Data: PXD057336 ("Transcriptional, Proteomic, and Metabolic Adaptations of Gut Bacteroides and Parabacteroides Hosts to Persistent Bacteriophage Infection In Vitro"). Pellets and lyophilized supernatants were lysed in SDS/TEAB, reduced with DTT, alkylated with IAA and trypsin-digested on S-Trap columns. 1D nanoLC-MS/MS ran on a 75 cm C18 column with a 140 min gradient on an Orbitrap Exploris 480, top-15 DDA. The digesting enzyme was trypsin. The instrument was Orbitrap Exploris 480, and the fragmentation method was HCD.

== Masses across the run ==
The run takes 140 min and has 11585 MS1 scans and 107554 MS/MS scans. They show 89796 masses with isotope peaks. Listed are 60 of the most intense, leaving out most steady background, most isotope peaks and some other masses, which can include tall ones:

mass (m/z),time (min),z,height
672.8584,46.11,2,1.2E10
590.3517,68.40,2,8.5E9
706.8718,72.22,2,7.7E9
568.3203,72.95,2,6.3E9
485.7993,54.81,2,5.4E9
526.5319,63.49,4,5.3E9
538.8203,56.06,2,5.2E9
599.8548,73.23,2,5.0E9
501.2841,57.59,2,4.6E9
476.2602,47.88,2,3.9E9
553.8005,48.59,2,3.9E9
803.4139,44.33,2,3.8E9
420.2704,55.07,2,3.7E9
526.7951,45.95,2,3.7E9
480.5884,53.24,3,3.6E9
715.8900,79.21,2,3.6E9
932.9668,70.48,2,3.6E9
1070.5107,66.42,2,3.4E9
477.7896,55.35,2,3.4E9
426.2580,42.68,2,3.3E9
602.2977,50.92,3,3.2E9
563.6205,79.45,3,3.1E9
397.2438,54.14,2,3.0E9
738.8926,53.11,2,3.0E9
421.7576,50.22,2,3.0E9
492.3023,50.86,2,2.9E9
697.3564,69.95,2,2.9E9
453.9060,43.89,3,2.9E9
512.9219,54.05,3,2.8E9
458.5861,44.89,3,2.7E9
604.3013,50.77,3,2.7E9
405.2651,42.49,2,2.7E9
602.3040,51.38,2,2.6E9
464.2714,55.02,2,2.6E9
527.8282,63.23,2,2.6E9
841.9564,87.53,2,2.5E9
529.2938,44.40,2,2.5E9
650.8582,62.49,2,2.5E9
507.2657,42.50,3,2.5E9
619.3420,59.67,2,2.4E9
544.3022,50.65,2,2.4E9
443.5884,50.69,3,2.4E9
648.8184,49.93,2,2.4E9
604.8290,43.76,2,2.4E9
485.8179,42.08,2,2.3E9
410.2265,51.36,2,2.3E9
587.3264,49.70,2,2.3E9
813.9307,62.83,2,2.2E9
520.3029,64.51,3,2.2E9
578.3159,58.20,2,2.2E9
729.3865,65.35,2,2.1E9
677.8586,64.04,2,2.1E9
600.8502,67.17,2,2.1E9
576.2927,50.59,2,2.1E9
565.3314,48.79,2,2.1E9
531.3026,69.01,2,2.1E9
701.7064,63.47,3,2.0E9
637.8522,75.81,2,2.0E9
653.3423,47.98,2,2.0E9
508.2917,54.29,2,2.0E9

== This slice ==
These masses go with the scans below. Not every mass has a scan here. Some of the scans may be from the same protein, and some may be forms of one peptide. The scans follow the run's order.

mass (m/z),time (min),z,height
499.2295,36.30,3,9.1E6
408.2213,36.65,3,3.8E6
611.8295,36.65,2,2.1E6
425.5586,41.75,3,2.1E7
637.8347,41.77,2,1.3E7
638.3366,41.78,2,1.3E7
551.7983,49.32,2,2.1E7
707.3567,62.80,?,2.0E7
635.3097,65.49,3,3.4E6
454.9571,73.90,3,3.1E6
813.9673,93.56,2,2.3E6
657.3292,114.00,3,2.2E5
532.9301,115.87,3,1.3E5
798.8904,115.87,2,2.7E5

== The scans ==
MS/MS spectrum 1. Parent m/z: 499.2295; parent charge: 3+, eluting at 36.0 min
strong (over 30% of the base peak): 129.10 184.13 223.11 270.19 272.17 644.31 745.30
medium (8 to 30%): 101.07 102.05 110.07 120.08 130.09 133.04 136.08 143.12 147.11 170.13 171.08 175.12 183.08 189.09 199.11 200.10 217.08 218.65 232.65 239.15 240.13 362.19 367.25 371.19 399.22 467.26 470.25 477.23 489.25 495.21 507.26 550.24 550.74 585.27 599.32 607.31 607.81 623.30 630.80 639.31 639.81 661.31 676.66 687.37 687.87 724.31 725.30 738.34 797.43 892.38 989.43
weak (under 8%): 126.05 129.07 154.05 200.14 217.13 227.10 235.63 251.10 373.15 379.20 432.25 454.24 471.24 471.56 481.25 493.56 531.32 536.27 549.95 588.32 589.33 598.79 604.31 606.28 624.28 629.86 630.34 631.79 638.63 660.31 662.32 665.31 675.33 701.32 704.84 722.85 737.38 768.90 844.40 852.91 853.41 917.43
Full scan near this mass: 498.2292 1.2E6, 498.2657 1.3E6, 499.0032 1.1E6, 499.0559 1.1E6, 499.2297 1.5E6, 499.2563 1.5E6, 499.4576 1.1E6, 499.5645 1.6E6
Marked peaks: y1 +R 175.12, y4 +GTH 470.25, y4 2+ 235.63, y5 +D 585.27, y6 +C[Carbamidomethyl] 745.30, y6 2+ 373.15, y7 +F 892.38, y8 +P 989.43, y8 2+ 495.21, y10 2+ +KQ 623.30, y11 2+ +Y 704.84, b2 +SY 251.10, b3 +K 379.20, b4 +Q 507.26, b5 +P 604.31, y9-H2O 2+ 550.24, y9-NH3 2+ 550.74, b4-H2O 489.25, a2 223.11, prec-NH3 3+ 493.56, imm. Q 101.07, imm. H 110.07, imm. F 120.08, imm. C(cam) 133.04, imm. Y 136.08
Top hit: SYKQPFC[Carbamidomethyl]DGTHR [high, 99%]
From: Iron-binding zinc finger CDGSH type (BILFYP9_01130, A0A6N2SH52, Bacteroides intestinalis)

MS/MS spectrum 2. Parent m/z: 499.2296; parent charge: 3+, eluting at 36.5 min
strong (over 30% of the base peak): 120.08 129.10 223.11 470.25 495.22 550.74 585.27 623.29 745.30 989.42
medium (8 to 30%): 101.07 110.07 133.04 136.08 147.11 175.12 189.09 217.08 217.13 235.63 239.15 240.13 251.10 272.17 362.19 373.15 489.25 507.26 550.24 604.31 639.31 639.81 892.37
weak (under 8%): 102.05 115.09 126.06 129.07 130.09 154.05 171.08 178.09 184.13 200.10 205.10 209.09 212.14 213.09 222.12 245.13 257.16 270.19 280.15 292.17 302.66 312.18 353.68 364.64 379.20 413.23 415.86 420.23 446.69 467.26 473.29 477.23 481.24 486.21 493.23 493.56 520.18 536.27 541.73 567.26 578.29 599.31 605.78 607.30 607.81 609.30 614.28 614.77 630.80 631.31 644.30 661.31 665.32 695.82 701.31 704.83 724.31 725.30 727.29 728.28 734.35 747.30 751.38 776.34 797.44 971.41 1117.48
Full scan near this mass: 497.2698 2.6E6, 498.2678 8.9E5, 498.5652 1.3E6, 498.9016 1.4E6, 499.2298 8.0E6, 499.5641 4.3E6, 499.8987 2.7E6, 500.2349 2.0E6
Same precursor as scan 1 and at about the same time. Recurring here: scan 1's y5, y6, y6 2+, y7, y8, y8 2+, y10 2+ and y11 2+.
Marked peaks: y1 +R 175.12, y2 +H 312.18, y3 +T 413.23, y4 +G 470.25, y4 2+ 235.63, y5 +D 585.27, y6 +C[Carbamidomethyl] 745.30, y6 2+ 373.15, y7 +F 892.37, y7 2+ 446.69, y8 +P 989.42, y8 2+ 495.22, y9 +Q 1117.48, y10 2+ +K 623.29, y10 3+ 415.86, y11 2+ +Y 704.83, b2 +SY 251.10, b3 +K 379.20, b4 +Q 507.26, b5 +P 604.31, b5 2+ 302.66, b6 +F 751.38, y5-H2O 567.26, y6-H2O 727.29, y6-NH3 728.28, y6-NH3 2+ 364.64, y8-H2O 971.41, y8-H2O 2+ 486.21, y9-H2O 2+ 550.24, y9-NH3 2+ 550.74, y10-H2O 2+ 614.28, y10-NH3 2+ 614.77, y11-H2O 2+ 695.82, b4-H2O 489.25, b4-H2O 2+ 245.13, b6-NH3 734.35, a2 223.11, prec-H2O 3+ 493.23, prec-NH3 3+ 493.56, int(KQ) 257.16, int(YK) 292.17, int(YKQ) 420.23, int(PFC[Carbamidomethyl]D) 520.18, imm. Q 101.07, imm. H 110.07, imm. F 120.08, imm. C(cam) 133.04, imm. Y 136.08
Top hit: SYKQPFC[Carbamidomethyl]DGTHR [high, 99%]
From: Iron-binding zinc finger CDGSH type (BILFYP9_01130, A0A6N2SH52, Bacteroides intestinalis)

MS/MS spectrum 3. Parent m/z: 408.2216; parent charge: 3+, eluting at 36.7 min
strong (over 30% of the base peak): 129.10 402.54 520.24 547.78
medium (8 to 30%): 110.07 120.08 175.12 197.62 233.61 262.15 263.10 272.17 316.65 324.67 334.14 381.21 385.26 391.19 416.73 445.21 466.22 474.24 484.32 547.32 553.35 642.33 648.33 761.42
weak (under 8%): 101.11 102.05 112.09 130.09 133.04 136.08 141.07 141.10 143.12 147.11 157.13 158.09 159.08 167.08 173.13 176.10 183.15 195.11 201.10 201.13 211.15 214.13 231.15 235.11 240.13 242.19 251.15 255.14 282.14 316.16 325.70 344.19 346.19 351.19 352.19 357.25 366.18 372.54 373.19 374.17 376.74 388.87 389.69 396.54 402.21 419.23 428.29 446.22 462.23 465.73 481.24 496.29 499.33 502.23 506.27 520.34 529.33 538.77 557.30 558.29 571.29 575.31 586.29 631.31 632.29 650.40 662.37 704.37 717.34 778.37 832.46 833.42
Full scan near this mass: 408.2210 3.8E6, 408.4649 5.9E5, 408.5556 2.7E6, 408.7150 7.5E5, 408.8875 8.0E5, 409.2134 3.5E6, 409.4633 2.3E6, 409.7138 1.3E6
Marked peaks: y1 +R 175.12, y2 +S 262.15, y4 +EE 520.24, y5 +K 648.33, y5 2+ 324.67, y6 +L 761.42, y6 2+ 381.21, y8 2+ +DA 474.24, y9 2+ +F 547.78, b3 +KFD 391.19, b4 +A 462.23, b5 +L 575.31, b7 +KE 832.46, b7 2+ 416.73, y1-NH3 158.09, y4-H2O 502.23, y5-NH3 631.31, y5-NH3 2+ 316.16, y8-NH3 2+ 465.73, y9-H2O 2+ 538.77, b3-H2O 373.19, b3-NH3 374.17, b4-NH3 445.21, b5-H2O 557.30, b5-NH3 558.29, a1 101.11, a5 547.32, prec-H2O 3+ 402.21, prec-NH3 3+ 402.54, int(FD-CO) 235.11, int(LK) 242.19, int(FD) 263.10, int(FDA) 334.14, imm. E 102.05, imm. R-NH3 112.09, imm. F 120.08
Top hit: KFDALKEESR [fairly high, 90%]
From: Cobyrinate a,c-diamide synthase (DWX27_09440, A0A415AQB7, Bacteroides intestinalis)

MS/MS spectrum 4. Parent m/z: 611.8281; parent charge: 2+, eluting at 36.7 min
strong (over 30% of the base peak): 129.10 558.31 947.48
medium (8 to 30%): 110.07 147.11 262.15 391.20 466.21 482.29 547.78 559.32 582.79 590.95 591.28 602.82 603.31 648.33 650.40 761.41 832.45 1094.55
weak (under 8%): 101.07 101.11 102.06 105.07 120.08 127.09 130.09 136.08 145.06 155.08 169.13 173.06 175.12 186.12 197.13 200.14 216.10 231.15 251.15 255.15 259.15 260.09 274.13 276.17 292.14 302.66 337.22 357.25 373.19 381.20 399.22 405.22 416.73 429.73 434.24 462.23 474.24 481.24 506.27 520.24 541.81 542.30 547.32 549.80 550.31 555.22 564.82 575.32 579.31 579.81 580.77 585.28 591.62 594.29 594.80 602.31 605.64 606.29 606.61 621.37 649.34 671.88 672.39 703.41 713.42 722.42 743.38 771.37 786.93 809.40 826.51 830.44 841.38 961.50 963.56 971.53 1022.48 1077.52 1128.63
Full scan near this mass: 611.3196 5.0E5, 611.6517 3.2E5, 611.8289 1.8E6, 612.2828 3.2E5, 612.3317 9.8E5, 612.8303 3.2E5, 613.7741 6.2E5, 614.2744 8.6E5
The same neutral mass as scan 3, at another charge and at about the same time. The peaks in common include scan 3's b7 2+, y1, y2, y4, y5, y6, y8 2+ and y9 2+.
Marked peaks: y1 +R 175.12, y2 +S 262.15, y4 +EE 520.24, y5 +K 648.33, y6 +L 761.41, y8 +DA 947.48, y8 2+ 474.24, y9 +F 1094.55, y9 2+ 547.78, b2 +KF 276.17, b3 +D 391.20, b4 +A 462.23, b5 +L 575.32, b6 +K 703.41, b7 +E 832.45, b7 2+ 416.73, b8 +E 961.50, y9-NH3 1077.52, b2-NH3 259.15, b3-H2O 373.19, a1 101.11, a4 434.24, prec-H2O 2+ 602.82, prec-NH3 2+ 603.31, imm. E 102.06, imm. F 120.08
Top hit: KFDALKEESR [fairly high, 90%]
From: Cobyrinate a,c-diamide synthase (DWX27_09440, A0A415AQB7, Bacteroides intestinalis)

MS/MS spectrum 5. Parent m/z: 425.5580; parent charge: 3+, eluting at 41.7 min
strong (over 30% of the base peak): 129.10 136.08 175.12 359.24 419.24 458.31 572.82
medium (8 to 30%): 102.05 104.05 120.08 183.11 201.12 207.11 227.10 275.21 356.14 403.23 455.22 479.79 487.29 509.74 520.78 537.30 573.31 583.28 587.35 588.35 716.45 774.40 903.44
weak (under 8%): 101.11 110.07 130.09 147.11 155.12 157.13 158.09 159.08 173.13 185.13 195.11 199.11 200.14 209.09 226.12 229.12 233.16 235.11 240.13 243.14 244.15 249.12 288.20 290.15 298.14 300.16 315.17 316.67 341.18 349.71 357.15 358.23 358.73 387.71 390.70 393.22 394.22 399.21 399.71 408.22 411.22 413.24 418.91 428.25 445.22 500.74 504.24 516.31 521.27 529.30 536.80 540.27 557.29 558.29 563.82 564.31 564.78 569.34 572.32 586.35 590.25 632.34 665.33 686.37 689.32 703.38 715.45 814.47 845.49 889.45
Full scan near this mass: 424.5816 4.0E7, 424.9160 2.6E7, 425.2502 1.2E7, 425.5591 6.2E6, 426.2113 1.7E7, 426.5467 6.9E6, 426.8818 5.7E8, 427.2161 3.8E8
Marked peaks: y1 +K 147.11, y2 +K 275.21, y4 +PD 487.29, y4 2+ 244.15, y5 +V 586.35, y7 +EV 814.47, y9 2+ +PE 520.78, b2 +YA 235.11, b5 +PEE 590.25, b6 +V 689.32, b10 2+ 564.78, y1-H2O 129.10, y1-NH3 130.09, y5-NH3 569.34, a2 207.11, imm. K 101.11, imm. E 102.05, imm. Y 136.08
Top hit: YAPEEVVPDKK [high, 99%]
From: Oxaloacetate decarboxylase (DW712_14200, A0A414L848, Bacteroides intestinalis)
Probably co-isolated: KADLEKEVALR, 3+, precursor 424.58. Ions: y1 175.12, b2 200.14, y2 288.20, b3 315.17, y3 359.24, b4 428.25, y4 458.31, b5 557.29, y5 587.35, y6 715.45

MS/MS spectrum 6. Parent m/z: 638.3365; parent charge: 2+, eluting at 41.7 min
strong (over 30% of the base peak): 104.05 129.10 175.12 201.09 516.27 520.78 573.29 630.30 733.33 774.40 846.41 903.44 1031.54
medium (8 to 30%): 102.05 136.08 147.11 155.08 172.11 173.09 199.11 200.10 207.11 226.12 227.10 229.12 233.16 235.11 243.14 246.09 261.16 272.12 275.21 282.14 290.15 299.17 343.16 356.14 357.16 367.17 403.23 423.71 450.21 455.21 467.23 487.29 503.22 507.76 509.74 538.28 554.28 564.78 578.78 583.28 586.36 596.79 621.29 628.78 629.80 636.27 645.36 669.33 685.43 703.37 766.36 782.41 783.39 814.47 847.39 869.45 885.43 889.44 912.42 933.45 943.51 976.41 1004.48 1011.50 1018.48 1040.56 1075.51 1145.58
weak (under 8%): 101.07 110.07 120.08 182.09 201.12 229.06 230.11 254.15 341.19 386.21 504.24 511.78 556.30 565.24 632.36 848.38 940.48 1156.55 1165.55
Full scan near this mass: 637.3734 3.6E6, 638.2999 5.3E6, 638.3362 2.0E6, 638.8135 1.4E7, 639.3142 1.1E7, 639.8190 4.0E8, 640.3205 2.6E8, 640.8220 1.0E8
Marked peaks: y1 +K 147.11, y2 +K 275.21, y4 +PD 487.29, y5 +V 586.36, y6 +V 685.43, y7 +E 814.47, y8 +E 943.51, y9 +P 1040.56, y9 2+ 520.78, b2 +YA 235.11, b8 885.43, b10 2+ +DK 564.78, y1-H2O 129.10, y9-H2O 2+ 511.78, a2 207.11, imm. E 102.05, imm. Y 136.08
Top hit: YAPEEVVPDKK via the M+1 peak [high, 99%]
From: Oxaloacetate decarboxylase (DW712_14200, A0A414L848, Bacteroides intestinalis)

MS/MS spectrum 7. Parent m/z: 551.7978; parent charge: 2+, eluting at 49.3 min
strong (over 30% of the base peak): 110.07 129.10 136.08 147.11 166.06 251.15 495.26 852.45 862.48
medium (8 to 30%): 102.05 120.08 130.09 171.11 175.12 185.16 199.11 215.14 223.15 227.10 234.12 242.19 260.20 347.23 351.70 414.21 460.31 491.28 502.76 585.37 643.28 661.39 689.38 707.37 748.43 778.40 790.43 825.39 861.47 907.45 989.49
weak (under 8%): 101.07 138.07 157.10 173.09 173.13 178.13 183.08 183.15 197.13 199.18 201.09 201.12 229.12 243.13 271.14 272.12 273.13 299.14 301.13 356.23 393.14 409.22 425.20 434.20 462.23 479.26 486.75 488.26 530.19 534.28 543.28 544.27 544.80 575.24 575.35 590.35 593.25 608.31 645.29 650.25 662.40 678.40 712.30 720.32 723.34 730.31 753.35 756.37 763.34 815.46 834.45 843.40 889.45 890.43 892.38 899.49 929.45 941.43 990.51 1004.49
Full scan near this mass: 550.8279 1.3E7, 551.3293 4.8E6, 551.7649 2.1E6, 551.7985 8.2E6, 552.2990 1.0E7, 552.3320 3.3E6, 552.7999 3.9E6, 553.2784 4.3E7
Marked peaks: y1 +K 147.11, y2 +L 260.20, y3 +S 347.23, y4 +L 460.31, y6 +ND 689.38, y7 +Y 852.45, y8 2+ +H 495.26, b2 +IH 251.15, b3 +Y 414.21, b5 +ND 643.28, b6 +L 756.37, b7 +S 843.40, y1-H2O 129.10, y1-NH3 130.09, y2-H2O 242.19, b7-H2O 825.39, a2 223.15, prec-NH3 2+ 543.28, int(YND) 393.14, imm. H 110.07, imm. Y 136.08
Top hit: IHYNDLSLK [high, 99%]
From: Iron-binding zinc finger CDGSH type (BILFYP9_01130, A0A6N2SH52, Bacteroides intestinalis)
Probably co-isolated: ELAEAVGSTVK, 2+, precursor 552.30. Ions: b2 243.13, y5 491.28, y6 590.35, y7 661.39, y8 790.43, y9 861.47

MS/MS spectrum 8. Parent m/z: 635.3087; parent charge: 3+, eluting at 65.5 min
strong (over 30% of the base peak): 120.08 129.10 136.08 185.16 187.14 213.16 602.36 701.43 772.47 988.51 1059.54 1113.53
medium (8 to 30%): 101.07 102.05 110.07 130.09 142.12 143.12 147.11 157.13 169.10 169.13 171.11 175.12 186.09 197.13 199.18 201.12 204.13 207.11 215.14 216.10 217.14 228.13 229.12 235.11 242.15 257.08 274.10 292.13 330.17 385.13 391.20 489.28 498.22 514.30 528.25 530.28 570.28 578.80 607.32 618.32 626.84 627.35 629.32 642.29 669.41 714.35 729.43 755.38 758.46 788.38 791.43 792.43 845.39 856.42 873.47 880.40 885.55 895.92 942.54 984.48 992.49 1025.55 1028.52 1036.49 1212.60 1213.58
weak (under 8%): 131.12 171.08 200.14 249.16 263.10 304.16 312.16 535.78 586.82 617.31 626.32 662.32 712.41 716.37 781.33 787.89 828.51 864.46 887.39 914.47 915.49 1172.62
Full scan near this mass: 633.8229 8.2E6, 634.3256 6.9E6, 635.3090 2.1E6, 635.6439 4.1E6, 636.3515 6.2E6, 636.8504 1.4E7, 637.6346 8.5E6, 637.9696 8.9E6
Marked peaks: y1 +R 175.12, y2 +E 304.16, y4 +SH 528.25, y5 +N 642.29, y6 +L 755.38, y7 +T 856.42, y8 +Q 984.48, y9 +E 1113.53, y10 +V 1212.60, y12 2+ +SQ 714.35, y13 2+ +F 787.89, y14 2+ +D 845.39, y15 2+ +T 895.92, b2 +IT 215.14, b3 +D 330.17, y11-NH3 2+ 662.32, y15-NH3 2+ 887.39, b2-H2O 197.13, b3-H2O 312.16, a2 187.14, imm. Q 101.07, imm. E 102.05, imm. H 110.07, imm. F 120.08, y13 2+ iso1 788.38
Top hit: ITDFSQVEQTLNSHER [high, 99%]
From: Glutamate synthase subunit beta (DWX27_05825, A0A3E4L0L9, Bacteroides intestinalis)

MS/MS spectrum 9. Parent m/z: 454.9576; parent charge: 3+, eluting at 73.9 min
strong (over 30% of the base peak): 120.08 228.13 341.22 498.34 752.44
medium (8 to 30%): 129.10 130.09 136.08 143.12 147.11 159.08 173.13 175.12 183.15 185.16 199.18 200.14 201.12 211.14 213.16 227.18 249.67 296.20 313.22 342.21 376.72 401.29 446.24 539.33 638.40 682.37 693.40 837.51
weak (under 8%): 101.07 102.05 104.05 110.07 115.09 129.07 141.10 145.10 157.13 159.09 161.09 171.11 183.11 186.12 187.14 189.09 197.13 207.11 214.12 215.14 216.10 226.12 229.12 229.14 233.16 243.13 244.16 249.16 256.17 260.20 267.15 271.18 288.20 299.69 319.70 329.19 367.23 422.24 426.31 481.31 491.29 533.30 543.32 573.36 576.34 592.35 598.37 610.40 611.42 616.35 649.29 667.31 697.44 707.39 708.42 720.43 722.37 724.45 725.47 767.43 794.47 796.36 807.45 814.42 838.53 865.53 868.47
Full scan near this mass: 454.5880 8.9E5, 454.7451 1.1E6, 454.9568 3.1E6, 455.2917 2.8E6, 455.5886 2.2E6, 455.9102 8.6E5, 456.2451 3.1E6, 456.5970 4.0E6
Marked peaks: y1 +R 175.12, y2 +L 288.20, y3 +I 401.29, y4 +P 498.34, y4 2+ 249.67, y5 +I 611.42, y6 +N 725.47, b3 +TAR 329.19, b5 +PL 539.33, b6 +V 638.40, b6 2+ 319.70, b7 +N 752.44, b7 2+ 376.72, b8 +I 865.53, y2-NH3 271.18, y4-NH3 481.31, a2 145.10, a6 610.40, a7 724.45
Top hit: TARPLVNIPILR [high, 99%]
From: indole-3-glycerol-phosphate synthase (HMPREF2531_02903, A0A139LB22, Bacteroides intestinalis)

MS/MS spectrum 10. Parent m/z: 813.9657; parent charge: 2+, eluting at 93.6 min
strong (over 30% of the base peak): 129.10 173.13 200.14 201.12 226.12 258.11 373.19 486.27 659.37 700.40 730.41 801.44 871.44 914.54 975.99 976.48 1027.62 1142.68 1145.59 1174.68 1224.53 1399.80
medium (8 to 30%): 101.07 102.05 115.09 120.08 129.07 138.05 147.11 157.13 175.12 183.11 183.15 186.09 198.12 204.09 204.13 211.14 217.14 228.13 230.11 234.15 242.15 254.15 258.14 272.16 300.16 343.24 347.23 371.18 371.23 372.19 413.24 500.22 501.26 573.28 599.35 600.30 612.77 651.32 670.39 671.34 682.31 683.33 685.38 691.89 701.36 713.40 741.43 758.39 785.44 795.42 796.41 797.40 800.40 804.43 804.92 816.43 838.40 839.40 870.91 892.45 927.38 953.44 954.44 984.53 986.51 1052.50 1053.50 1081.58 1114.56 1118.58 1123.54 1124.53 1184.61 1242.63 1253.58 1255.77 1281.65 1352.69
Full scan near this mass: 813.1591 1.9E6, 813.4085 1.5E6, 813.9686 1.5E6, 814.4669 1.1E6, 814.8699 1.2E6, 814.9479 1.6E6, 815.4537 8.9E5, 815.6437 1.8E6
Marked peaks: y1 +K 147.11, y2 +G 204.13, y7 659.37, y8 +A 730.41, y9 +A 801.44, y11 +LI 1027.62, y12 +F 1174.68, y14 +PQ 1399.80, y14 2+ 700.40, b2 +NI 228.13, b6 713.40, y1-H2O 129.10, y14-NH3 2+ 691.89, a2 200.14, int(SGI) 258.14, int(PQF) 373.19, int(IPQF) 486.27, int(PQFLI) 599.35, int(PQFLIA) 670.39, imm. Q 101.07, imm. F 120.08
Top hit: NIPQFLIAAPTSGIGK [high, 99%]
From: Cobyrinate a,c-diamide synthase (DWX27_09440, A0A415AQB7, Bacteroides intestinalis)

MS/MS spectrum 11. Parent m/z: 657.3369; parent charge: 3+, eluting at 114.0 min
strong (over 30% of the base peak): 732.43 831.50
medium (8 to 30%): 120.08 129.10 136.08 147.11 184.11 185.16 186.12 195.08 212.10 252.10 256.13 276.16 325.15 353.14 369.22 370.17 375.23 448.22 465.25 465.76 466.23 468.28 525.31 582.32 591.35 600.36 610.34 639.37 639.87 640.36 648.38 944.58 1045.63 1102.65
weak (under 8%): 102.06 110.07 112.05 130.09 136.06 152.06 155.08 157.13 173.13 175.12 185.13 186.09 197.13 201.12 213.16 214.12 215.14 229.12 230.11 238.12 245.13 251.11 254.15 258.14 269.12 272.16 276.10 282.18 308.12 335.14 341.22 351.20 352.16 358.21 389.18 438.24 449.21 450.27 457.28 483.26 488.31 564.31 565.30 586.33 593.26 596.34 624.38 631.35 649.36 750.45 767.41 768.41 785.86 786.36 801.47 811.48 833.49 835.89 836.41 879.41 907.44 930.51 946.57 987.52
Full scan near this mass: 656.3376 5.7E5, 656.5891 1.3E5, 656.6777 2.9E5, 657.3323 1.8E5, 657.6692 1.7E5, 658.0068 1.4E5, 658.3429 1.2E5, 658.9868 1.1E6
Marked peaks: -
Top hit: none found

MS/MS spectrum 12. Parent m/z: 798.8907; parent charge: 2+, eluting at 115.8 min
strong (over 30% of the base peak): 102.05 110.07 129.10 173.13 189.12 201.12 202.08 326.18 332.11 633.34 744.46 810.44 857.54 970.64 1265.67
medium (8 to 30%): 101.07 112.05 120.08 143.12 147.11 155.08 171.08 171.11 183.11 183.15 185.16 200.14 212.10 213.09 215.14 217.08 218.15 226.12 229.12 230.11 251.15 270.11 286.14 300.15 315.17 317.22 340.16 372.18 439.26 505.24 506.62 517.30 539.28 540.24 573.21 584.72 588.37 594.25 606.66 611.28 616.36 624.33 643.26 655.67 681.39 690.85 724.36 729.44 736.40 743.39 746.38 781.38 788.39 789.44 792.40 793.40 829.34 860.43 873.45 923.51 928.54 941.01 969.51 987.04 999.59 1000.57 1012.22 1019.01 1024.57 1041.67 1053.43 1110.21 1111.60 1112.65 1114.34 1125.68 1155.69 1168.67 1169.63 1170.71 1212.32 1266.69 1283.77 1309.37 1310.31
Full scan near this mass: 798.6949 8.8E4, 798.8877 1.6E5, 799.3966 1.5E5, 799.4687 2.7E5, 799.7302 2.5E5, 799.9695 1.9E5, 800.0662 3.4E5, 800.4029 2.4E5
Marked peaks: y2 +GI 189.12, y3 +H 326.18, y4 +I 439.26, y6 +EL 681.39, y7 +E 810.44, y8 +L 923.51, y9 +T 1024.57, y10 +S 1111.60, y12 +PG 1265.67, y12 2+ 633.34, y13 2+ +D 690.85, b2 +TD 217.08, b3 +D 332.11, b6 +PGS 573.21, y2-H2O 171.11, y12-H2O 2+ 624.33, int(DPG) 270.11, imm. E 102.05, imm. H 110.07
Top hit: TDDPGSTLEELIHGI [high, 99%]
From: indole-3-glycerol-phosphate synthase (HMPREF2531_02903, A0A139LB22, Bacteroides intestinalis)
Probably co-isolated: SNLGANAILGVSLAVAK, 2+, precursor 799.47. Ions: y1 147.11, b2 202.08, y2 218.15, b3 315.17, y3 317.22, b4 372.18, y6 588.37, y8 744.46, y9 857.54, y11 1041.67, y14 1283.77

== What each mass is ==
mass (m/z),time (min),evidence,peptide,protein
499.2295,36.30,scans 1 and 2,SYKQPFC[Carbamidomethyl]DGTHR,Iron-binding zinc finger CDGSH type (A0A6N2SH52)
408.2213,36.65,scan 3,KFDALKEESR,"Cobyrinate a,c-diamide synthase (A0A415AQB7)"
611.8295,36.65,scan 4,KFDALKEESR,"Cobyrinate a,c-diamide synthase (A0A415AQB7)"
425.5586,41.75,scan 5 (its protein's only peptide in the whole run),YAPEEVVPDKK,Oxaloacetate decarboxylase (A0A414L848) (rests on one peptide)
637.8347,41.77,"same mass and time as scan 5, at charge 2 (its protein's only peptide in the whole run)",YAPEEVVPDKK,Oxaloacetate decarboxylase (A0A414L848) (rests on one peptide)
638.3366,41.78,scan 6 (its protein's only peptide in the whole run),YAPEEVVPDKK via the M+1 peak,Oxaloacetate decarboxylase (A0A414L848) (rests on one peptide)
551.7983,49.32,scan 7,IHYNDLSLK,Iron-binding zinc finger CDGSH type (A0A6N2SH52)
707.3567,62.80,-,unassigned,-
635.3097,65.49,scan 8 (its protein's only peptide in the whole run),ITDFSQVEQTLNSHER,Glutamate synthase subunit beta (A0A3E4L0L9) (rests on one peptide)
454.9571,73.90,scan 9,TARPLVNIPILR,indole-3-glycerol-phosphate synthase (A0A139LB22)
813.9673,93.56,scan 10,NIPQFLIAAPTSGIGK,"Cobyrinate a,c-diamide synthase (A0A415AQB7)"
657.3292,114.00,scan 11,unassigned,-
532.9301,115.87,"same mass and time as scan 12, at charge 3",TDDPGSTLEELIHGI,indole-3-glycerol-phosphate synthase (A0A139LB22)
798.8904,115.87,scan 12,TDDPGSTLEELIHGI,indole-3-glycerol-phosphate synthase (A0A139LB22)

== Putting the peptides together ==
- Scans 1, 2 and 7: 2 peptides of Iron-binding zinc finger CDGSH type (BILFYP9_01130, A0A6N2SH52, Bacteroides intestinalis). These scans cover residues 48-59 and 61-69 of its 69 residues.
- Scans 3, 4 and 10: 2 peptides of Cobyrinate a,c-diamide synthase (DWX27_09440, A0A415AQB7, Bacteroides intestinalis). These scans cover residues 4-19 and 180-189 of its 445 residues.
- Scans 9 and 12: 2 peptides of indole-3-glycerol-phosphate synthase (HMPREF2531_02903, A0A139LB22, Bacteroides intestinalis). These scans cover residues 170-181 and 319-333 of its 333 residues.